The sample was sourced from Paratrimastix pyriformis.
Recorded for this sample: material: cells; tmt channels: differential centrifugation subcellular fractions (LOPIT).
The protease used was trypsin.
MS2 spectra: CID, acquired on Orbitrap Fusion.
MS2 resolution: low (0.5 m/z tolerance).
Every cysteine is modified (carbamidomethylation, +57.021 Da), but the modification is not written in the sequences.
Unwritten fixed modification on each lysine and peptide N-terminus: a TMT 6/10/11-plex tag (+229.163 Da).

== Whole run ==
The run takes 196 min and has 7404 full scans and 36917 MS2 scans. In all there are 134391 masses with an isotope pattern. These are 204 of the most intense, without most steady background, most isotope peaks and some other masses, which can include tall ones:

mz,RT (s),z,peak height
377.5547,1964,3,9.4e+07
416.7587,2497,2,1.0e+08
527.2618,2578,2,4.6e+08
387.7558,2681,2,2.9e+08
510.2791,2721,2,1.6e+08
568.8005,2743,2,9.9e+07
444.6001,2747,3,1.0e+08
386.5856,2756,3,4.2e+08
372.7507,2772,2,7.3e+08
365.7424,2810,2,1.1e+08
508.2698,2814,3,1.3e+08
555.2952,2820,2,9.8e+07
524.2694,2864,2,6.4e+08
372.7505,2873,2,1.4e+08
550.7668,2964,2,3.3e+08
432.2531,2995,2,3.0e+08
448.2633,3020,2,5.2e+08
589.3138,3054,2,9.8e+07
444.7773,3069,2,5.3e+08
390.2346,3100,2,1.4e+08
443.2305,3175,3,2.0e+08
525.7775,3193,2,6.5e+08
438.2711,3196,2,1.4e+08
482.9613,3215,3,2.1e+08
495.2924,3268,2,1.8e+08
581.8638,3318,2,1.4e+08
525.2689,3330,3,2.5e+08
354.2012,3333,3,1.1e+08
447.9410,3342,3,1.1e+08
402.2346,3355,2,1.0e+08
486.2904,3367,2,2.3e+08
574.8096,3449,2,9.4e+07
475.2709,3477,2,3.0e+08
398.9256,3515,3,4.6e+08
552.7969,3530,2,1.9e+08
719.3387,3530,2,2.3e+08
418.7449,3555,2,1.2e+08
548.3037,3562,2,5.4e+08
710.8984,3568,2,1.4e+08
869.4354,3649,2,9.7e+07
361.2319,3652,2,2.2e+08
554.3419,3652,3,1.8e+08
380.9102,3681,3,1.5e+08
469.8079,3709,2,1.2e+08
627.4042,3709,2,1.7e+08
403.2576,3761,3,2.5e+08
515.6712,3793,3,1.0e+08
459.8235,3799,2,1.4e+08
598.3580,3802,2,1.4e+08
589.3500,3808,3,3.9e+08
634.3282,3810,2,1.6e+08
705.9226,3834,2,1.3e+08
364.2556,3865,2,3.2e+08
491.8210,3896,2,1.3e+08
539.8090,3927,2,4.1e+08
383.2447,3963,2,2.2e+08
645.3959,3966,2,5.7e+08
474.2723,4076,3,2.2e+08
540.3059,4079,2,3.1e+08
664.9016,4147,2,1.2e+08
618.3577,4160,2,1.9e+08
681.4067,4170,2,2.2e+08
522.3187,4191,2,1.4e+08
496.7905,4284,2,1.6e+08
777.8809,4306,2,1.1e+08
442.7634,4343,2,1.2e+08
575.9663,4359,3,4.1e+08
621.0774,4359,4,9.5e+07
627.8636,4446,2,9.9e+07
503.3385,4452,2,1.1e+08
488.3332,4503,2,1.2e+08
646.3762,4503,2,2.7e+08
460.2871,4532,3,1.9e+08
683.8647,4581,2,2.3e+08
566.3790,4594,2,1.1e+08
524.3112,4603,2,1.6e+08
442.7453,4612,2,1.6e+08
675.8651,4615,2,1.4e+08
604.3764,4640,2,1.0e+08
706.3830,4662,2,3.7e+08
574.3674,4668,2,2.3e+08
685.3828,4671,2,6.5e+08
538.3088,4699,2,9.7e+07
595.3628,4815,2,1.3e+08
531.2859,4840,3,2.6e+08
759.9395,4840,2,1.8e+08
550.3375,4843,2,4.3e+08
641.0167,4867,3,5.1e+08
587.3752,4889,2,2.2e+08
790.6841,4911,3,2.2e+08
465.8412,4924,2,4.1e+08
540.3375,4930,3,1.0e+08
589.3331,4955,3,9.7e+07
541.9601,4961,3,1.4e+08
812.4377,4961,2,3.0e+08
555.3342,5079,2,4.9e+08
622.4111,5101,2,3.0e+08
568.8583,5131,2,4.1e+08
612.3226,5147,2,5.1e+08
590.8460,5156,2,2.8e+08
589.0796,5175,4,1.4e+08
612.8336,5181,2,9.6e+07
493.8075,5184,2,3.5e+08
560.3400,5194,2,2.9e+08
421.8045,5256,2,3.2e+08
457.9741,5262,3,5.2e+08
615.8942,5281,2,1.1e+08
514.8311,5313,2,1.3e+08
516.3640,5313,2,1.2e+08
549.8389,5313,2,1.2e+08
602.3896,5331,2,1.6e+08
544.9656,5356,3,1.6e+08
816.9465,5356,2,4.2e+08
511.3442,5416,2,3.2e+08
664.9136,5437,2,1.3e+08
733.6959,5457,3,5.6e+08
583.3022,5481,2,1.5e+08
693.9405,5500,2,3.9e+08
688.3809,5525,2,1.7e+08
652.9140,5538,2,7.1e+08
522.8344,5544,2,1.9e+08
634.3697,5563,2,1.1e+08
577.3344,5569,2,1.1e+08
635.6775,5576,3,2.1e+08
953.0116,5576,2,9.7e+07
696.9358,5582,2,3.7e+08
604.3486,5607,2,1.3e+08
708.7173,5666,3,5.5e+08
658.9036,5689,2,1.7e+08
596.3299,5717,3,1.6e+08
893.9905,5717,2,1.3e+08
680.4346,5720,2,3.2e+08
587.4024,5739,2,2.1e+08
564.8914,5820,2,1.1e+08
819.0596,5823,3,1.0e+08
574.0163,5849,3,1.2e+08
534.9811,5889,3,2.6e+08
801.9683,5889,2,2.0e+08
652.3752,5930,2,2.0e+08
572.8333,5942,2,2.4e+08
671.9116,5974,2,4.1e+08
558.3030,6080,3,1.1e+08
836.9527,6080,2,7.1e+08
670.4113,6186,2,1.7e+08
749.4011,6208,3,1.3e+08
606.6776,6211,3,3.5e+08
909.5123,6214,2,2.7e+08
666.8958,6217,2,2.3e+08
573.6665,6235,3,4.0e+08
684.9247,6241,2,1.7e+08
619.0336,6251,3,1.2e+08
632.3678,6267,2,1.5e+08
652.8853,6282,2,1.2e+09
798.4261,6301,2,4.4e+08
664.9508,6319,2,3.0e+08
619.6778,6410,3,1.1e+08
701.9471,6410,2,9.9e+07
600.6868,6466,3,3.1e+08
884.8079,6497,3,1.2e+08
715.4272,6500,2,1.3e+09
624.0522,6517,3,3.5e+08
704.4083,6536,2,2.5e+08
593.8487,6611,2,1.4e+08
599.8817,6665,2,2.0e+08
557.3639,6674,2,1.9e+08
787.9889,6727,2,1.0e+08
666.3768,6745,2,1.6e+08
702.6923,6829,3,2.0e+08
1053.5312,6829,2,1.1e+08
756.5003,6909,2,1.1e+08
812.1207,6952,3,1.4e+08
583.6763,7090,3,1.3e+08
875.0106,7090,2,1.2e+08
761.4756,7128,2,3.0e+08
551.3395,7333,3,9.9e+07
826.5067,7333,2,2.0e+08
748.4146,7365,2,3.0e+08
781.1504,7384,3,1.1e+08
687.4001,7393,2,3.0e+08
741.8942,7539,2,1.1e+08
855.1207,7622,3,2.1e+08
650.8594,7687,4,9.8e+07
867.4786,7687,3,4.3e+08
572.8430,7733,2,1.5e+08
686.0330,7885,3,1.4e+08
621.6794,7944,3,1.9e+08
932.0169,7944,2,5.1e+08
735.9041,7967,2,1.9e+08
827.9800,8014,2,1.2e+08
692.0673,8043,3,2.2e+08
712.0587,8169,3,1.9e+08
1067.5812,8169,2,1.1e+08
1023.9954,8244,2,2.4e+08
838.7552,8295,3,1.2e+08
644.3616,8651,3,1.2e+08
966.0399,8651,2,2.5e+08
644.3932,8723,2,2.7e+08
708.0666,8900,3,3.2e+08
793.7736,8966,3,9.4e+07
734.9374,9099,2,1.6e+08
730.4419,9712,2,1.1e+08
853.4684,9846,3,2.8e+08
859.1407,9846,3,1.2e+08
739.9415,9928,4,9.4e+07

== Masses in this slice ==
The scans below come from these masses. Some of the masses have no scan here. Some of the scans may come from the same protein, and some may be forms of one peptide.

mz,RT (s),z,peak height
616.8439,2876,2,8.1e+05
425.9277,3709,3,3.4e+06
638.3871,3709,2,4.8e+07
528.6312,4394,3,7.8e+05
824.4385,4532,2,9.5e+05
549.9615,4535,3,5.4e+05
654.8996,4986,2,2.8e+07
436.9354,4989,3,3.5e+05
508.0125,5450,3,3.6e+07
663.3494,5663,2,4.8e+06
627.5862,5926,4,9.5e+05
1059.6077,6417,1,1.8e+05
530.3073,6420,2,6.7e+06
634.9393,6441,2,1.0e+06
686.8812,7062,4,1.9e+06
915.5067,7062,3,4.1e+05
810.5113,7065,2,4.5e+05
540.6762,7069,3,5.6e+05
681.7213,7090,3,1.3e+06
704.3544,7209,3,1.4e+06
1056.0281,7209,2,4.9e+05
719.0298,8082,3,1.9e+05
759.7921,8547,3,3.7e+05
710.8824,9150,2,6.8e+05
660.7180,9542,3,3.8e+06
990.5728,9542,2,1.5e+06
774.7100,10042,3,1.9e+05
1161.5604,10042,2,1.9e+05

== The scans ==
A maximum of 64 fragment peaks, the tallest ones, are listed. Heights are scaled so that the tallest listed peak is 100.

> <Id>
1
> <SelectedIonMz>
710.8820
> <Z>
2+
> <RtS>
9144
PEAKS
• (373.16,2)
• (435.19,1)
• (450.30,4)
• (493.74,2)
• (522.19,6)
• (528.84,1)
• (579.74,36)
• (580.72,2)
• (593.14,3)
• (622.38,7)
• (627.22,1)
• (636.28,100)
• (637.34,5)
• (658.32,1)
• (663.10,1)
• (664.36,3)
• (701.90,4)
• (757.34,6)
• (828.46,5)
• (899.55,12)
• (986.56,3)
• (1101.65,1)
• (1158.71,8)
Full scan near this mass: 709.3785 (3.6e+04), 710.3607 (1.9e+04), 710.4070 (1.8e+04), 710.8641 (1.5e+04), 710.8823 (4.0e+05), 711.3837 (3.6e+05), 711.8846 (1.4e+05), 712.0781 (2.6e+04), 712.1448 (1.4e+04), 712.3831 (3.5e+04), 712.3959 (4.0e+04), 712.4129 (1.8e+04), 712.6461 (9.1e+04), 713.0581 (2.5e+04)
Sequence: LSDIVAASDGIM
How sure: near certain
Runners-up: n/a
Fragment matches: y4 at 435.19 | y5 at 522.19 | y6 at 593.14 | b4 at 658.32 | y7 at 664.36 | prec-H2O++ at 701.90 | b5 at 757.34 | b6 at 828.46 | b7 at 899.55 | b8 at 986.56 | b9 at 1101.65 | b10 at 1158.71

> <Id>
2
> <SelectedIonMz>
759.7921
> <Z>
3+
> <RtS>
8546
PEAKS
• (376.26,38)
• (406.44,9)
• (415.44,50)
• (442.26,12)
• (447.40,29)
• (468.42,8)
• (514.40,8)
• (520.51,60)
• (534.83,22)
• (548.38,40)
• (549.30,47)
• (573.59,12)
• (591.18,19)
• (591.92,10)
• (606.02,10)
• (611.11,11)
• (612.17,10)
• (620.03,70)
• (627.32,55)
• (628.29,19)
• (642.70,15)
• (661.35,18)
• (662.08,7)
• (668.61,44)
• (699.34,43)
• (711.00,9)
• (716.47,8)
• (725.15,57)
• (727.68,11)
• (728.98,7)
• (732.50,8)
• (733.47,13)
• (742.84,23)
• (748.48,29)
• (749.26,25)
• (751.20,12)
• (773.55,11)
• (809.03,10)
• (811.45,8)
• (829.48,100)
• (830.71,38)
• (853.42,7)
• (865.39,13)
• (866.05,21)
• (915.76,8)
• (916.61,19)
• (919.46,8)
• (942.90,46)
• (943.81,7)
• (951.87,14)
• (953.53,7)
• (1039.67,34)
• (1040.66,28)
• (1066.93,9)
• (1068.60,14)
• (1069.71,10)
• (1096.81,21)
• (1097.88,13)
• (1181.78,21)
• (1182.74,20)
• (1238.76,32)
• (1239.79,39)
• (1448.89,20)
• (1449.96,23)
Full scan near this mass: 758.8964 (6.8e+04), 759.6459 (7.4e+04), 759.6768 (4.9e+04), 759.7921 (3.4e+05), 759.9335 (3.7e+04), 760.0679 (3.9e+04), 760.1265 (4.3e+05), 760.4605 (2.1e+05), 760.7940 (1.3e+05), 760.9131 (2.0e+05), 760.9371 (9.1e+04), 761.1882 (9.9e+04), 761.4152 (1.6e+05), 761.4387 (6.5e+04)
Sequence: GINLPQTDLGPLPALTAK
How sure: near certain
Runners-up: n/a
Fragment matches: y1 at 376.26 | y6++ at 415.44 | y2 at 447.40 | b3 at 514.40 | y8++ at 520.51 | y3 at 548.38 | y9++ at 549.30 | b10-H2O++ at 611.11 | b10++ at 620.03 | b4 at 627.32 | b4 iso1 at 628.29 | y4 at 661.35 | b11++ at 668.61 | b12++ at 725.15 | y5 at 732.50 | b13++ at 773.55 | b14++ at 809.03 | y6-H2O at 811.45 | y6 at 829.48 | b15++ at 865.39 | y7 or b17-H2O++ at 942.90 | b17++ at 951.87 | b7 at 953.53 | y8 at 1039.67 | y8 iso1 at 1040.66 | b8 at 1068.60 | b8 iso1 at 1069.71 | y9 at 1096.81 | y9 iso1 at 1097.88 | b9 at 1181.78 | b10 at 1238.76 | b12 at 1448.89 | b12 iso1 at 1449.96

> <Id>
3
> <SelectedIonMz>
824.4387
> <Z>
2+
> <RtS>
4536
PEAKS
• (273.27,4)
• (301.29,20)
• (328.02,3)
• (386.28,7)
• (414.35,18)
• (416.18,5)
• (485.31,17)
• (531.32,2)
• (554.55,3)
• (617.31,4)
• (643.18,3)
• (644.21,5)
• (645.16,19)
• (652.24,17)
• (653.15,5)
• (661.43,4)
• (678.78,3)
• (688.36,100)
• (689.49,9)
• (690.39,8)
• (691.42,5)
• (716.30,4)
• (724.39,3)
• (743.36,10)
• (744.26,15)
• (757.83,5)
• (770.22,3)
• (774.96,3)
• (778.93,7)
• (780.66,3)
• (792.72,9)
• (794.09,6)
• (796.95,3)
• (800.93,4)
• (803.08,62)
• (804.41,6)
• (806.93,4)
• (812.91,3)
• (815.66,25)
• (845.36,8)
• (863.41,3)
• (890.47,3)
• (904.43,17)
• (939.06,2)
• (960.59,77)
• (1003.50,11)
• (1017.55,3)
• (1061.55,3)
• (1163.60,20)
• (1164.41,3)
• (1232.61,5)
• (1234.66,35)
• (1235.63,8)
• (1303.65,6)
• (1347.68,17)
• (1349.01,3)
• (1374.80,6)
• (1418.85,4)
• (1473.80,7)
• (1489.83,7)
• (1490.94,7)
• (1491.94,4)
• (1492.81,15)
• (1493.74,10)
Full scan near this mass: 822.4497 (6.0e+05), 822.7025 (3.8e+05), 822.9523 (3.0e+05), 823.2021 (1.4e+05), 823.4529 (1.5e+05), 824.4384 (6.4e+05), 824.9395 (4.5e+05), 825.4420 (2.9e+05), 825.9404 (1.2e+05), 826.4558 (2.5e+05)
Sequence: AIACVTDTGNAAVR
How sure: near certain
Runners-up: n/a
Fragment matches: a1 at 273.27 | b1 at 301.29 | a2 at 386.28 | b2 at 414.35 | y4 at 416.18 | b3 at 485.31 | a4 at 617.31 | b4 at 645.16 | y7 at 688.36 | y7 iso1 at 689.49 | a5 at 716.30 | b5 at 744.26 | y8 at 803.08 | prec-H2O++ at 815.66 | b6 at 845.36 | y9 at 904.43 | b7 at 960.59 | y10 at 1003.50 | b8 at 1061.55 | y11 at 1163.60 | y11 iso1 at 1164.41 | b10 at 1232.61 | y12 at 1234.66 | y12 iso1 at 1235.63 | b11 at 1303.65 | y13 at 1347.68 | b12 at 1374.80 | b13 at 1473.80

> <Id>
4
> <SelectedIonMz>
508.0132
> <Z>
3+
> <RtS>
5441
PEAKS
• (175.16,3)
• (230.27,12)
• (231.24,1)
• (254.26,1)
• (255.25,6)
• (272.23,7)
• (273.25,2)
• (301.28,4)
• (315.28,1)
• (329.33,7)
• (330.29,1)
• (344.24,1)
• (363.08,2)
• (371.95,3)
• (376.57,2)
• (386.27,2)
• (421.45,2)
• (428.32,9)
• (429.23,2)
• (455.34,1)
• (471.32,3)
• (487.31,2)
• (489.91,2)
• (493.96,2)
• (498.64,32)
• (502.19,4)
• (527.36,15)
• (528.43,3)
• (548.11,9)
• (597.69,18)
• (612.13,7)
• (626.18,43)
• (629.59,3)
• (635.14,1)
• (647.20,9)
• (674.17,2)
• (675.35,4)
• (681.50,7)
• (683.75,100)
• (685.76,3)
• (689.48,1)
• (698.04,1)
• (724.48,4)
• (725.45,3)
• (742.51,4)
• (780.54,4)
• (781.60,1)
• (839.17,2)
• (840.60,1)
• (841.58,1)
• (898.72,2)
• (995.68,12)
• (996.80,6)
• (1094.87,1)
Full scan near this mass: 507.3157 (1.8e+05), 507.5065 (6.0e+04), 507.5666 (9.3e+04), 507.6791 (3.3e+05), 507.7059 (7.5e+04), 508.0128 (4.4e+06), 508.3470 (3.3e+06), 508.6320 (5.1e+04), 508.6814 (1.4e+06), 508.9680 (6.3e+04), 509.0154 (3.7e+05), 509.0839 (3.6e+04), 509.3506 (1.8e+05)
Sequence: VVVPGVLKPR
How sure: near certain
Runners-up: n/a
Fragment matches: y1 at 175.16 | y2 at 272.23 | a1 at 301.28 | b1 at 329.33 | y4++ at 371.95 | b2 at 428.32 | b2 iso1 at 429.23 | y7++ at 498.64 | prec-H2O+++ at 502.19 | b3 at 527.36 | b3 iso1 at 528.43 | y8++ at 548.11 | y9++ at 597.69 | b8++ at 626.18 | y3 at 629.59 | b5 at 681.50 | y4-H2O at 724.48 | y4 at 742.51 | b6 at 780.54 | b6 iso1 at 781.60 | y7 at 995.68 | y7 iso1 at 996.80

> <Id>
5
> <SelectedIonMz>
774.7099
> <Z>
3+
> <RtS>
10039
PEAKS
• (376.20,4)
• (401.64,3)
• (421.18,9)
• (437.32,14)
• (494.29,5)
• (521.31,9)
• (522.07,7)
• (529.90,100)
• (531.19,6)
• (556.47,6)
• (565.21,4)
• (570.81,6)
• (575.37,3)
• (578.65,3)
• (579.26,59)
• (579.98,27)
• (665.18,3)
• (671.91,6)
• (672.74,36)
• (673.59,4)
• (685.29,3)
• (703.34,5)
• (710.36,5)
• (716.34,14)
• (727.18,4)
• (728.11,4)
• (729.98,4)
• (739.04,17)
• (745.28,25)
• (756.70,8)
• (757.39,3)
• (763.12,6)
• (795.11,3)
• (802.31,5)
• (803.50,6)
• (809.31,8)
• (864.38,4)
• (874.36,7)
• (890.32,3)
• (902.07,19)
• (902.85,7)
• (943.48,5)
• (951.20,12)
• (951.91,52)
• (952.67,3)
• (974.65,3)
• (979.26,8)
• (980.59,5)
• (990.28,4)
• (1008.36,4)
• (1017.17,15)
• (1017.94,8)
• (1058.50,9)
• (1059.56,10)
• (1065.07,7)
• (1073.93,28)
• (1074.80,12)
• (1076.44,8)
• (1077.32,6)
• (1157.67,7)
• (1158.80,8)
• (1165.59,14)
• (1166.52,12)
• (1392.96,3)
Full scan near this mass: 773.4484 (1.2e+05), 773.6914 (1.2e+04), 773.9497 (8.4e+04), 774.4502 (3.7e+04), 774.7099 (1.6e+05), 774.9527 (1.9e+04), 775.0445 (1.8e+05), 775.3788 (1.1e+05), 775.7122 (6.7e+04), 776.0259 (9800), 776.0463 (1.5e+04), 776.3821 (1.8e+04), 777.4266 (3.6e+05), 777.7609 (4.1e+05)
Sequence: AEASDVANAVWDGTDAVMLSA
How sure: very likely
Runners-up: n/a
Fragment matches: y4 at 421.18 | b7++ at 437.32 | b9++ at 529.90 | b10++ at 579.26 | b11++ at 672.74 | b5-H2O at 685.29 | b5 at 703.34 | b12++ at 729.98 | b6 at 802.31 | y9 at 864.38 | b16++ at 902.07 | b17++ at 951.91 | y10 at 979.26 | b18++ at 1017.17 | b9 at 1058.50 | b19++ at 1073.93 | b10 at 1157.67 | y11 at 1165.59 | y11 iso1 at 1166.52

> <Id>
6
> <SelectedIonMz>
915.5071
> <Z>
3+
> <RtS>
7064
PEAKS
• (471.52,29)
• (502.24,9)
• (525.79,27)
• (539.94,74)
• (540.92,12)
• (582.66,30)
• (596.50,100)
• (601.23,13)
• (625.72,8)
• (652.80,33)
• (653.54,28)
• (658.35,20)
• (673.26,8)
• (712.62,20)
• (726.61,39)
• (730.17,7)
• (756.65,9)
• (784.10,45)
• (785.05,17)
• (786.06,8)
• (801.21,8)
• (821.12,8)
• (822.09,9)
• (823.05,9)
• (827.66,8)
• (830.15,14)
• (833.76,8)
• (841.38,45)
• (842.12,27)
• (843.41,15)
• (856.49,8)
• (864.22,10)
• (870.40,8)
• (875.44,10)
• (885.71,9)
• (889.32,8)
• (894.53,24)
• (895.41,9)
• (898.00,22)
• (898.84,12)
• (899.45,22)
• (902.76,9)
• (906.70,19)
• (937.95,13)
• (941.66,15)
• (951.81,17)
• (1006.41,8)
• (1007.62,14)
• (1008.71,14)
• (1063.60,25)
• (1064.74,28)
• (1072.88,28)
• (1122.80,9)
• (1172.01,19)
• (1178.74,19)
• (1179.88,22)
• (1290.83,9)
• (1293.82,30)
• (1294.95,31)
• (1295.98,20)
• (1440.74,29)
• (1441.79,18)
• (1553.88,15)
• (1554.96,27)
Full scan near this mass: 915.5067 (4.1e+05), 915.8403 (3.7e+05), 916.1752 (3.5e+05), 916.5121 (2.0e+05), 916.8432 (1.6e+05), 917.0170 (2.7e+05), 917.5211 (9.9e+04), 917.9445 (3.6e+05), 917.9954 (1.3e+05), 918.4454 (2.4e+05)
Sequence: AKPGEHILFDDGYLEVVVER
How sure: near certain
Runners-up: n/a
Fragment matches: b5++ at 471.52 | y4 at 502.24 | b6++ at 539.94 | b7++ at 596.50 | y5 at 601.23 | b8++ at 652.80 | b9++ at 726.61 | y6 at 730.17 | b10++ at 784.10 | b11++ at 841.38 | y7 at 843.41 | b12++ at 870.40 | y15++ at 902.76 | b5 at 941.66 | b13++ at 951.81 | y8 at 1006.41 | y9 at 1063.60 | b15++ at 1072.88 | b17++ at 1172.01 | y10 at 1178.74 | y11 at 1293.82 | y12 at 1440.74 | y12 iso1 at 1441.79 | y13 at 1553.88

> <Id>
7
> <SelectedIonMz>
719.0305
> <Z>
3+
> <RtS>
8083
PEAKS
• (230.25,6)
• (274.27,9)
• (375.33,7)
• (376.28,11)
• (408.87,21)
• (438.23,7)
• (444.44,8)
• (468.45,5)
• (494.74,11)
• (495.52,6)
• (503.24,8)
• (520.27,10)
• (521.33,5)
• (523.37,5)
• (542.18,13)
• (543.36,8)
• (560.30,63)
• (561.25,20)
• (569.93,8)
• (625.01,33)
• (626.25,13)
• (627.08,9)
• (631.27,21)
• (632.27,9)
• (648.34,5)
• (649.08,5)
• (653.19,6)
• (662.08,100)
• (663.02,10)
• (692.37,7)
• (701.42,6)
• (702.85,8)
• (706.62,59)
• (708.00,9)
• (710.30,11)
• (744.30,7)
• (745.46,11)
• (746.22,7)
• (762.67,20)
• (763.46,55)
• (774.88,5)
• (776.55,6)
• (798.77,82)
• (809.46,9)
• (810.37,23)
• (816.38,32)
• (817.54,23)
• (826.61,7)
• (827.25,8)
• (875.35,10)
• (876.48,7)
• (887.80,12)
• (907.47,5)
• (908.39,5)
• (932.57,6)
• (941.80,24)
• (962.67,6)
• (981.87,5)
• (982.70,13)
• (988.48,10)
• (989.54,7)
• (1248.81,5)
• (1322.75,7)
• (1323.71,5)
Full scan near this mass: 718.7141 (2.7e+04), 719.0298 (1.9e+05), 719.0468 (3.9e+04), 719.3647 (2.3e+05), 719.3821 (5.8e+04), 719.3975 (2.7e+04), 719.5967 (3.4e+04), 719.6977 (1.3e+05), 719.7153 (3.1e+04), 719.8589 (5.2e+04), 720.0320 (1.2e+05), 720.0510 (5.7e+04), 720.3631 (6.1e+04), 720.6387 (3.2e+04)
Sequence: ENCEIIMEYIAGQTVR
How sure: near certain
Runners-up: n/a
Fragment matches: y2 at 274.27 | y3 at 375.33 | b6++ at 494.74 | y4 at 503.24 | y5 at 560.30 | y5 iso1 at 561.25 | b8++ at 625.01 | y6 at 631.27 | y6 iso1 at 632.27 | b9++ at 706.62 | b11++ at 798.77 | b12++ at 827.25 | b5 at 875.35 | b5 iso1 at 876.48 | y8 at 907.47 | b14-H2O++ at 932.57 | b14++ at 941.80 | b6 at 988.48 | b6 iso1 at 989.54

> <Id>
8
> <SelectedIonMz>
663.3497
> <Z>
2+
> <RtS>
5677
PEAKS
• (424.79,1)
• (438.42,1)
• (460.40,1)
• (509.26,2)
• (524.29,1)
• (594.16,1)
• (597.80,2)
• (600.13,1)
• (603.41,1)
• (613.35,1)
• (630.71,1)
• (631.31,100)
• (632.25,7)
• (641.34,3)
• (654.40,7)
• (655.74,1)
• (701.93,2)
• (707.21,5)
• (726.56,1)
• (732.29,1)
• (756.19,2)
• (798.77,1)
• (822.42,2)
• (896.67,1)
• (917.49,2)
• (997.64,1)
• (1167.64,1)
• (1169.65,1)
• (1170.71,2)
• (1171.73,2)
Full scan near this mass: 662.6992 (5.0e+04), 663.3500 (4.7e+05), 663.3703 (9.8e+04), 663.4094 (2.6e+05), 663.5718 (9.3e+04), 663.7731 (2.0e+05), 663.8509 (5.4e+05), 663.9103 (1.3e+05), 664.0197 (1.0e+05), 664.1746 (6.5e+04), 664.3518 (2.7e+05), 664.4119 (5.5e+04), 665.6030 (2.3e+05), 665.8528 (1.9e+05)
Sequence: GCFPILM(+15.99)SR
How sure: very likely
Runners-up: n/a
Fragment matches: prec-H2O++ at 654.40

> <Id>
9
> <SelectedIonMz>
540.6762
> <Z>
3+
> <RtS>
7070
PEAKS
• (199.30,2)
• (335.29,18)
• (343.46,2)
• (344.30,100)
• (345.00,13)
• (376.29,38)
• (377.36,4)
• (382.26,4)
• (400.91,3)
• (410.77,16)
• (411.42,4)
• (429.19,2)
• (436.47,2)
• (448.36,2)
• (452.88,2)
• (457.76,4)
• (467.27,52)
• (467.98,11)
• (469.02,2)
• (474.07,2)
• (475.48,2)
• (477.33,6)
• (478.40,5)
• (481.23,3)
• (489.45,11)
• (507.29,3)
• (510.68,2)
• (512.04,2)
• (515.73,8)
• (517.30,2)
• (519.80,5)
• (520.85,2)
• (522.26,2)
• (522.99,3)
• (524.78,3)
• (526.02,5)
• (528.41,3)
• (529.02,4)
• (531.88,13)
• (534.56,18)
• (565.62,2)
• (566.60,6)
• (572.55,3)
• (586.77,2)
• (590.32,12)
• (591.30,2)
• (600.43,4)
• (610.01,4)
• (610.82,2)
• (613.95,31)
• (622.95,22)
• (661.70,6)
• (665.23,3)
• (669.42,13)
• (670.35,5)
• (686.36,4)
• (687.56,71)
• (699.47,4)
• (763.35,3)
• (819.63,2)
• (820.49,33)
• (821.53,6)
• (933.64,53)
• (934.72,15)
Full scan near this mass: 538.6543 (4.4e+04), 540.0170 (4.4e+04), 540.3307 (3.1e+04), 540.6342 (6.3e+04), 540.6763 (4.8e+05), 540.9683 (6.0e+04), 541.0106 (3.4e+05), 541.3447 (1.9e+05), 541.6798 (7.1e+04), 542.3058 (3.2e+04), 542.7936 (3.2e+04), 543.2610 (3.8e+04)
Sequence: VVYTAGLPTLK
How sure: near certain
Runners-up: n/a
Fragment matches: y4++ at 344.30 | y1 at 376.29 | y1 iso1 at 377.36 | b5++ at 382.26 | y5++ at 400.91 | b6++ at 410.77 | b7++ at 467.27 | y2 at 489.45 | b8++ or y8++ at 515.73 | y3 at 590.32 | b10-H2O++ at 613.95 | b10++ at 622.95 | y4-H2O at 669.42 | y4-H2O iso1 at 670.35 | y4 at 687.56 | b6 at 820.49 | b6 iso1 at 821.53 | b7 at 933.64 | b7 iso1 at 934.72

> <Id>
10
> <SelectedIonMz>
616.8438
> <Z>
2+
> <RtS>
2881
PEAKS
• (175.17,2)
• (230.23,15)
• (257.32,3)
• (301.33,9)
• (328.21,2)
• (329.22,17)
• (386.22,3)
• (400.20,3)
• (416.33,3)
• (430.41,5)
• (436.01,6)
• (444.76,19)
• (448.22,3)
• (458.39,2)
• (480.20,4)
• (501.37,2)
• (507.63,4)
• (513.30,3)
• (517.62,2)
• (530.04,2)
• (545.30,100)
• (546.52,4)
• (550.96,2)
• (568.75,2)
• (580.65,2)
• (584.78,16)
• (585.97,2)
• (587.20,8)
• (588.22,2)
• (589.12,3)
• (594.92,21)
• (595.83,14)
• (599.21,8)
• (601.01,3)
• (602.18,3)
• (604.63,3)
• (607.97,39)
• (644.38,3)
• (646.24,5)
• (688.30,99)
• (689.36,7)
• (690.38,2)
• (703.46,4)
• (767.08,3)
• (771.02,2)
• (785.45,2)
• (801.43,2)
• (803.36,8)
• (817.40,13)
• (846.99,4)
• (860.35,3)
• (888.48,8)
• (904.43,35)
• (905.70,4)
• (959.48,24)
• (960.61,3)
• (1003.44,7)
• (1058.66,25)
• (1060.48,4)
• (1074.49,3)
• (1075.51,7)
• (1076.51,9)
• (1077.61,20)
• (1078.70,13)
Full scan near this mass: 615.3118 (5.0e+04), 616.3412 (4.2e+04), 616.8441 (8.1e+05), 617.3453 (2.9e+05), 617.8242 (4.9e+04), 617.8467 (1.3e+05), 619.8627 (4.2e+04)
Relative to scan 3, this peptide measures about 415.19 Da lighter. Shared peaks include scan 3's y4, y7, y8 and y9. Moved by the same mass: scan 3's b5 to 329.22 (b1 here), b6 to 430.41 (b2 here), b7 to 545.30 (b3 here), b8 to 646.24 (b4 here), b10 to 817.40 (b6 here).
Sequence: VTDTGNAAVR
How sure: near certain
Runners-up: n/a
Fragment matches: y1 at 175.17 | a1 at 301.33 | y3-NH3 at 328.21 | b1 at 329.22 | y4 at 416.33 | b2 at 430.41 | y5-NH3 at 513.30 | b3 at 545.30 | prec-H2O++ at 607.97 | b4 at 646.24 | y7 at 688.30 | y7 iso1 at 689.36 | b5 at 703.46 | y8-H2O at 785.45 | y8 at 803.36 | b6 at 817.40 | b7 at 888.48 | y9 at 904.43 | b8 at 959.48 | b8 iso1 at 960.61 | b9 at 1058.66

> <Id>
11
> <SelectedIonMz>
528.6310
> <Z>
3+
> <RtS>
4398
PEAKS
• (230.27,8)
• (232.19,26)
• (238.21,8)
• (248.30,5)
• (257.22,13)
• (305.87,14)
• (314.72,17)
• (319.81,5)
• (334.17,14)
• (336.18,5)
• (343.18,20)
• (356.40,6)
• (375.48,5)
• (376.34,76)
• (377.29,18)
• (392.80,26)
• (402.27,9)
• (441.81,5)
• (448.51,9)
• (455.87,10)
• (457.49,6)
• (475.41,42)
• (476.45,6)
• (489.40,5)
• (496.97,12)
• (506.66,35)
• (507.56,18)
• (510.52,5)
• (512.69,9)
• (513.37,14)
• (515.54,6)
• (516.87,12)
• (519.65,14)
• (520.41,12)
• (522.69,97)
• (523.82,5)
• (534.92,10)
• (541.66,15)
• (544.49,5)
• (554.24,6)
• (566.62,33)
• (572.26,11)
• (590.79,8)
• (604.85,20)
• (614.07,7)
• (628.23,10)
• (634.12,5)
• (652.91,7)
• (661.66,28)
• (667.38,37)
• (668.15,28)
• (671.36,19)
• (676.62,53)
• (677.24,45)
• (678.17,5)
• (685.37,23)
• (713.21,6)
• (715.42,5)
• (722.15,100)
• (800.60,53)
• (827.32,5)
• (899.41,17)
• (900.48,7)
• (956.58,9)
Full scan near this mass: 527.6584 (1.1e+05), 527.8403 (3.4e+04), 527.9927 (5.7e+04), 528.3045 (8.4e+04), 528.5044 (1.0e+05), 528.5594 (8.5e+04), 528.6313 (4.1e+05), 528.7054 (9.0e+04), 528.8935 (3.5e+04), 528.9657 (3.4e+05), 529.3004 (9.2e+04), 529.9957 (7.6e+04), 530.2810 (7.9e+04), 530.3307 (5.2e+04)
Sequence: GDLGVEVGN(+0.98)HK
How sure: near certain
Runners-up: n/a
Fragment matches: y2++ at 257.22 | y3++ at 314.72 | b5++ at 336.18 | y4++ at 343.18 | y1 at 376.34 | y1 iso1 at 377.29 | y5++ at 392.80 | b2 at 402.27 | y6++ at 457.49 | y7++ at 506.66 | y2 at 513.37 | prec-H2O+++ at 522.69 | b4-H2O at 554.24 | b4 at 572.26 | b10++ at 604.85 | y3 at 628.23 | y4-H2O at 667.38 | b5 at 671.36 | y4 at 685.37 | b6 at 800.60 | b7 at 899.41 | b7 iso1 at 900.48 | b8 at 956.58

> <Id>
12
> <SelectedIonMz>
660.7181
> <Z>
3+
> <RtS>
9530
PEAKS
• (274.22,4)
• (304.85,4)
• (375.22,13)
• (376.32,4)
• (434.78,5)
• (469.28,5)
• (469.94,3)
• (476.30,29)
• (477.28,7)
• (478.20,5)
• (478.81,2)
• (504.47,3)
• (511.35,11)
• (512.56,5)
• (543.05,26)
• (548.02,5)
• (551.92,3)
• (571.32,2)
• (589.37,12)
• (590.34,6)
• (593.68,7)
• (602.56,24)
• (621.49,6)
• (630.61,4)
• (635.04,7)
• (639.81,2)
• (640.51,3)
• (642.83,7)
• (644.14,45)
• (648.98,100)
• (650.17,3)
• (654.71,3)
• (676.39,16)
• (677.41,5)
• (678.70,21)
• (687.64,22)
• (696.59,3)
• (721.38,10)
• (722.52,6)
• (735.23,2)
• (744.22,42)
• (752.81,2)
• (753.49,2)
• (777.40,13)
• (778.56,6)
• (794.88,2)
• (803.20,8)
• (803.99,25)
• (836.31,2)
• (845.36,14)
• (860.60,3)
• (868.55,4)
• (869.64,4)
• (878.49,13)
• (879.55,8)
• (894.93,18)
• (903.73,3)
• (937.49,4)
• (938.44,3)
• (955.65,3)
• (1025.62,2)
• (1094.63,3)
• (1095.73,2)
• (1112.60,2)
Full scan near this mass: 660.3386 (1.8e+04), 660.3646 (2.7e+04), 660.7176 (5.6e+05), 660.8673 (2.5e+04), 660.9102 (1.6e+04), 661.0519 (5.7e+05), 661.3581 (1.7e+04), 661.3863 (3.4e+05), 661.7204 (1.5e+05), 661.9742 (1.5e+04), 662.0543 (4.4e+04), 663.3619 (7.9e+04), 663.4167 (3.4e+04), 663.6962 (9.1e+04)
Sequence: PAIPIFSFTTSLTTVR
How sure: near certain
Runners-up: n/a
Fragment matches: y2 at 274.22 | y3 at 375.22 | y3 iso1 at 376.32 | y4 at 476.30 | y4 iso1 at 477.28 | b3 at 511.35 | b8-H2O++ at 543.05 | b8++ at 551.92 | y5 at 589.37 | b9++ at 602.56 | b10-H2O++ at 644.14 | y6 at 676.39 | y6 iso1 at 677.41 | b5 at 721.38 | b5 iso1 at 722.52 | b12-H2O++ at 744.22 | y7 at 777.40 | y7 iso1 at 778.56 | b6 at 868.55 | y8 at 878.49 | y8 iso1 at 879.55 | b7 at 955.65 | y9 at 1025.62 | y10 at 1112.60

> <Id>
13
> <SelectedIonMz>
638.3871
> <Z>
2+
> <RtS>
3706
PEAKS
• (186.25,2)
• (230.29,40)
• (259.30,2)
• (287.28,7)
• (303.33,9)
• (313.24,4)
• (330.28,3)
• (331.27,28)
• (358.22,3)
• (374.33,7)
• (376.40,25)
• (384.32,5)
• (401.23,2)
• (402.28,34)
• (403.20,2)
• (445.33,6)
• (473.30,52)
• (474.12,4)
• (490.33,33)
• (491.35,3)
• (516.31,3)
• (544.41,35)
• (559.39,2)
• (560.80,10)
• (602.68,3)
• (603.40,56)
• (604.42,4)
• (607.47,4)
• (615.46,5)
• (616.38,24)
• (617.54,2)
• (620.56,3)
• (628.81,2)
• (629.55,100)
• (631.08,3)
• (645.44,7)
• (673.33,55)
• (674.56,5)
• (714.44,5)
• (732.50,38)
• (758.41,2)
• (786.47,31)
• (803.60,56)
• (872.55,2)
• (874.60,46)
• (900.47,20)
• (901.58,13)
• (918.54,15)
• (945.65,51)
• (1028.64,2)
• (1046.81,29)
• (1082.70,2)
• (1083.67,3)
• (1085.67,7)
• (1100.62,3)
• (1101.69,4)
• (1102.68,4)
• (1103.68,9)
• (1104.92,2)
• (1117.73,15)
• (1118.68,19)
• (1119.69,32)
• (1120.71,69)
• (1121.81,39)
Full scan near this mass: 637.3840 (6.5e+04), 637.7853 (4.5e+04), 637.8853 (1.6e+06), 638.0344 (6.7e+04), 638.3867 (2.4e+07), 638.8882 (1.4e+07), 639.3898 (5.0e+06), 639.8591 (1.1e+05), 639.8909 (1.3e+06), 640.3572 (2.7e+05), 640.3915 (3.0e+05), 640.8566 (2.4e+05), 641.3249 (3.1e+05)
Sequence: TAAAELNK
How sure: near certain
Runners-up: n/a
Fragment matches: a1 at 303.33 | b1 at 331.27 | a2 at 374.33 | y1 at 376.40 | b2-H2O at 384.32 | b2 at 402.28 | b2 iso1 at 403.20 | a3 at 445.33 | b3 at 473.30 | b3 iso1 at 474.12 | y2 at 490.33 | y2 iso1 at 491.35 | b4 at 544.41 | y3 at 603.40 | y3 iso1 at 604.42 | prec-H2O++ at 629.55 | a5 at 645.44 | b5 at 673.33 | y4-H2O at 714.44 | y4 at 732.50 | b6 at 786.47 | y5 at 803.60 | a7 at 872.55 | y6 at 874.60 | b7 at 900.47 | b7 iso1 at 901.58 | y7 at 945.65

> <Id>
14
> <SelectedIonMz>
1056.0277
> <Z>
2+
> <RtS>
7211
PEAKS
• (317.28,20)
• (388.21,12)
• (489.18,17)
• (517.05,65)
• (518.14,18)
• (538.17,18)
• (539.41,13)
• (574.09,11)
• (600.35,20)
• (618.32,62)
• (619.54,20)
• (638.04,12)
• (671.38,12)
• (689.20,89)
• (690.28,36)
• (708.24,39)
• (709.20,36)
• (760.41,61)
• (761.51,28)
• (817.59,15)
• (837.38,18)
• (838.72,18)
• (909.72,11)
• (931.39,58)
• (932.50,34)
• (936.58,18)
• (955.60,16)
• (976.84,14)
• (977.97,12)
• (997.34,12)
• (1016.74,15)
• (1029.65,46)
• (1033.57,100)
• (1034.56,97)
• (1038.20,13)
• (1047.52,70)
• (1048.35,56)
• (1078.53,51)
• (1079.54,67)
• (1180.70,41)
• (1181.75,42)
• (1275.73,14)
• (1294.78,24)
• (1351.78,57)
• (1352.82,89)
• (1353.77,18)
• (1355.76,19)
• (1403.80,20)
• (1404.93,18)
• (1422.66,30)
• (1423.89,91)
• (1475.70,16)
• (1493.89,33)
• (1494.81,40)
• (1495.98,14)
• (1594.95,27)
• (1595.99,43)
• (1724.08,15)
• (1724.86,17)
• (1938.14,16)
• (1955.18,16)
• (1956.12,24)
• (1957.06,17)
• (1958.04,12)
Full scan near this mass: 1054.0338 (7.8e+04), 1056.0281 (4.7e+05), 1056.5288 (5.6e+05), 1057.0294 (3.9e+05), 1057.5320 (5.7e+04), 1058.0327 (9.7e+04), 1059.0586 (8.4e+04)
Sequence: SAETAAGNFPVEAVTMMR
How sure: near certain
Runners-up: n/a
Fragment matches: b1 at 317.28 | b2 at 388.21 | a3 at 489.18 | b3 or y9++ at 517.05 | y4 at 538.17 | b4-H2O at 600.35 | b4 at 618.32 | b5-H2O at 671.38 | b5 at 689.20 | b5 iso1 at 690.28 | y6 at 708.24 | b6 at 760.41 | b6 iso1 at 761.51 | b7 at 817.59 | y7 at 837.38 | b8 at 931.39 | b8 iso1 at 932.50 | y8 at 936.58 | y9 at 1033.57 | b9 at 1078.53 | y10 at 1180.70 | y11 at 1294.78 | y12 at 1351.78 | b12 at 1403.80 | b12 iso1 at 1404.93 | y13 at 1422.66 | y14-H2O at 1475.70 | y14 at 1493.89 | y15 at 1594.95

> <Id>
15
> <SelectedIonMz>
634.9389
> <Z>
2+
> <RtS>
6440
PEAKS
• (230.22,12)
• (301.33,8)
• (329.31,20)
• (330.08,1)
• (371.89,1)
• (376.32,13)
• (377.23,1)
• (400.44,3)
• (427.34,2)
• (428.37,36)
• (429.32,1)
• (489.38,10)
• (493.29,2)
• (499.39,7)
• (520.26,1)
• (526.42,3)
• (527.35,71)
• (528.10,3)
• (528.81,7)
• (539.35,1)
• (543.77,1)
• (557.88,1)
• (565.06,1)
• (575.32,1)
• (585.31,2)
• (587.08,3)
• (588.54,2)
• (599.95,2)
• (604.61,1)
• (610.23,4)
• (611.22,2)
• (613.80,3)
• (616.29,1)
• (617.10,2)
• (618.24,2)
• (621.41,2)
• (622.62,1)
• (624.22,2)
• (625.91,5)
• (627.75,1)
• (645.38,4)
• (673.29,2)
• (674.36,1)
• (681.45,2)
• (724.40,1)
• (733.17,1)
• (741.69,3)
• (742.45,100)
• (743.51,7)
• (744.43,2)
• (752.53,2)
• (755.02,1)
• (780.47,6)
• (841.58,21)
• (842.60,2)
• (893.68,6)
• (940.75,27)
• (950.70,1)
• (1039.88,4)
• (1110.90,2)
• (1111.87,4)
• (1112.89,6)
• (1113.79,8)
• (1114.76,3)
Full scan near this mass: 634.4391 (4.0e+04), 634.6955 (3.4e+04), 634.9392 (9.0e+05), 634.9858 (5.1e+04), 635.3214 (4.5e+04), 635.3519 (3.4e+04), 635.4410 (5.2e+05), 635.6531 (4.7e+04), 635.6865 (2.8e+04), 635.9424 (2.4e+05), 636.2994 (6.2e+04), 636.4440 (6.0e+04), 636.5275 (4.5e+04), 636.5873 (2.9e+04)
Against scan 4, the neutral mass is about 253.15 Da lighter. Recurring here: that scan's b1, b2, b3 and b6. Shifted by that mass: scan 4's y3 to 376.32 (y1 here), y4 to 489.38 (y2 here), y7 to 742.45 (y5 here).
Sequence: VVVPGVLK
How sure: near certain
Runners-up: n/a
Fragment matches: a1 at 301.33 | b1 at 329.31 | y1 at 376.32 | y1 iso1 at 377.23 | a2 at 400.44 | b2 at 428.37 | b2 iso1 at 429.32 | y2 at 489.38 | a3 at 499.39 | b3 at 527.35 | y3 at 588.54 | prec-H2O++ at 625.91 | y4 at 645.38 | y5 at 742.45 | y5 iso1 at 743.51 | b6 at 780.47 | y6 at 841.58 | y6 iso1 at 842.60 | b7 at 893.68 | y7 at 940.75

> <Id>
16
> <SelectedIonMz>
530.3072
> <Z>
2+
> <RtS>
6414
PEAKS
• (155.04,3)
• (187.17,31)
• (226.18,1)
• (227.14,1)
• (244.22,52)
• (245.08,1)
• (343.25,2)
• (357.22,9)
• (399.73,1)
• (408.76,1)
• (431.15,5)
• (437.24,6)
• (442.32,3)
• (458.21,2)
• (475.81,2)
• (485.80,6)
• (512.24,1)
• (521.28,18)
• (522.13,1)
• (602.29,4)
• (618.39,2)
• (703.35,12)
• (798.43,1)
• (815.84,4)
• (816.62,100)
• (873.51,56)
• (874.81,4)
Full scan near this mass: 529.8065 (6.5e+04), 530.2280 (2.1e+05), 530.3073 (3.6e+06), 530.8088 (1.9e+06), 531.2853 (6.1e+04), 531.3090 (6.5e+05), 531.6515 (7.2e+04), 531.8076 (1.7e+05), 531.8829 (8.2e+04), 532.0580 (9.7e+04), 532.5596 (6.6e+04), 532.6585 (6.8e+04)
Sequence: IVCTIGPA
How sure: near certain
Runners-up: n/a
Fragment matches: y2 at 187.17 | y3 at 244.22 | y4 at 357.22 | b2 at 442.32 | y5 at 458.21 | prec-H2O++ at 521.28 | b3 at 602.29 | y6 at 618.39 | b4 at 703.35 | b5-H2O at 798.43 | b5 at 816.62 | b6 at 873.51

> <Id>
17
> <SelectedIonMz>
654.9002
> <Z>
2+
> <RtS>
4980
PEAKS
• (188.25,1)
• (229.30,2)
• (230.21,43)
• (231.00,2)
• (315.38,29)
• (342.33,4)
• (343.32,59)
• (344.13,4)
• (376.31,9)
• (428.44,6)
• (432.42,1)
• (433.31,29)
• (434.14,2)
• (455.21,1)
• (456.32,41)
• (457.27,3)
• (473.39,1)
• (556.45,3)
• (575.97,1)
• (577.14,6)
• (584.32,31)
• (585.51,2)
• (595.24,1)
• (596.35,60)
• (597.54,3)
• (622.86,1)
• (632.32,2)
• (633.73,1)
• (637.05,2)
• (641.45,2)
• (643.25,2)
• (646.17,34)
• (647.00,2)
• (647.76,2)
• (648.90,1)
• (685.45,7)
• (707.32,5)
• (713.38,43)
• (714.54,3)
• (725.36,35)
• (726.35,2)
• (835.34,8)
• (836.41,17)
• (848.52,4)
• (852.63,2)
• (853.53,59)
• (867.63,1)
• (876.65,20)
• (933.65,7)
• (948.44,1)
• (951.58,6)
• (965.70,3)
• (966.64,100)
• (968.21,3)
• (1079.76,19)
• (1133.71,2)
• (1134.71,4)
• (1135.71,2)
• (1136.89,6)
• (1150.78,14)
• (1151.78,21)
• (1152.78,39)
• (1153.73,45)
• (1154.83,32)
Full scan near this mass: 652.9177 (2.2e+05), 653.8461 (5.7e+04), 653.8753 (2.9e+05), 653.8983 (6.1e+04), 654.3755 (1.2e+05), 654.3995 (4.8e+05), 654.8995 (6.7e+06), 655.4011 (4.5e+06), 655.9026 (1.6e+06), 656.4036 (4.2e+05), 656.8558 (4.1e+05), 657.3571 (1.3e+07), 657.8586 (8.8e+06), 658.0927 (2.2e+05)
Sequence: IIQEYGK
How sure: near certain
Runners-up: n/a
Fragment matches: a1 at 315.38 | b1 at 343.32 | y1 at 376.31 | a2 at 428.44 | y2 at 433.31 | y2 iso1 at 434.14 | b2 at 456.32 | b2 iso1 at 457.27 | a3 at 556.45 | b3 at 584.32 | b3 iso1 at 585.51 | y3 at 596.35 | y3 iso1 at 597.54 | prec-H2O++ at 646.17 | a4 at 685.45 | y4-H2O at 707.32 | b4 at 713.38 | b4 iso1 at 714.54 | y4 at 725.36 | y4 iso1 at 726.35 | y5-H2O at 835.34 | y5-NH3 at 836.41 | a5 at 848.52 | y5 at 853.53 | b5 at 876.65 | b6 at 933.65 | y6 at 966.64

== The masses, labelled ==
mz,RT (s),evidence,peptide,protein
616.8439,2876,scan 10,VTDTGNAAVR,Pyruvate kinase (A0ABQ8UQ29)
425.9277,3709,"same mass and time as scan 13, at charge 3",TAAAELNK,Pyruvate kinase (A0ABQ8UQ29)
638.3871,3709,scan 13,TAAAELNK,Pyruvate kinase (A0ABQ8UQ29)
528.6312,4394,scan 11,GDLGVEVGN(+0.98)HK,Pyruvate kinase (A0ABQ8UQ29)
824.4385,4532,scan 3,AIACVTDTGNAAVR,Pyruvate kinase (A0ABQ8UQ29)
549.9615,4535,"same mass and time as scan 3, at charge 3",AIACVTDTGNAAVR,Pyruvate kinase (A0ABQ8UQ29)
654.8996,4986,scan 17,IIQEYGK,Pyruvate kinase (A0ABQ8UQ29)
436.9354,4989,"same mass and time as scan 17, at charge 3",IIQEYGK,Pyruvate kinase (A0ABQ8UQ29)
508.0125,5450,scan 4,VVVPGVLKPR,Pyruvate kinase (A0ABQ8UQ29)
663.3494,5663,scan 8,GCFPILM(+15.99)SR,Pyruvate kinase (A0ABQ8UQ29)
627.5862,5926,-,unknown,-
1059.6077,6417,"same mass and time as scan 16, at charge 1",IVCTIGPA,Pyruvate kinase (A0ABQ8UQ29)
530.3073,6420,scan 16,IVCTIGPA,Pyruvate kinase (A0ABQ8UQ29)
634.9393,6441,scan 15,VVVPGVLK,Pyruvate kinase (A0ABQ8UQ29)
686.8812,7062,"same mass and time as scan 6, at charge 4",AKPGEHILFDDGYLEVVVER,Pyruvate kinase (A0ABQ8UQ29)
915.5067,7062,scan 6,AKPGEHILFDDGYLEVVVER,Pyruvate kinase (A0ABQ8UQ29)
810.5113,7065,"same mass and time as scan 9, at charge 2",VVYTAGLPTLK,Pyruvate kinase (A0ABQ8UQ29)
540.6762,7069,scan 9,VVYTAGLPTLK,Pyruvate kinase (A0ABQ8UQ29)
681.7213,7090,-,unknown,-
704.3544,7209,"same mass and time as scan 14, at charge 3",SAETAAGNFPVEAVTMMR,Pyruvate kinase (A0ABQ8UQ29)
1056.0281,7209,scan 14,SAETAAGNFPVEAVTMMR,Pyruvate kinase (A0ABQ8UQ29)
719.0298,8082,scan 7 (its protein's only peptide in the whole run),ENCEIIMEYIAGQTVR,non-specific serine/threonine protein kinase (A0ABQ8UMK4) (rests on one peptide)
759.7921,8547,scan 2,GINLPQTDLGPLPALTAK,Pyruvate kinase (A0ABQ8UQ29)
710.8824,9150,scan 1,LSDIVAASDGIM,Pyruvate kinase (A0ABQ8UQ29)
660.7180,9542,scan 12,PAIPIFSFTTSLTTVR,Pyruvate kinase (A0ABQ8UQ29)
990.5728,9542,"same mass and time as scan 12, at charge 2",PAIPIFSFTTSLTTVR,Pyruvate kinase (A0ABQ8UQ29)
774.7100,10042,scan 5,AEASDVANAVWDGTDAVMLSA,Pyruvate kinase (A0ABQ8UQ29)
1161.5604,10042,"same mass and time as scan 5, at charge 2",AEASDVANAVWDGTDAVMLSA,Pyruvate kinase (A0ABQ8UQ29)

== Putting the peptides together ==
- Scans 1, 2, 3, 4, 5, 6, 8, 9, 10, 11, 12, 13, 14, 15, 16 and 17: 16 peptides of Pyruvate kinase (PAPYR_3216, A0ABQ8UQ29). These scans cover residues 7-14, 53-60, 122-141, 151-160, 162-179, 213-219, 236-247, 251-261, 299-335, 391-404, 410-425, 432-440 and 467-477 of its 642 residues.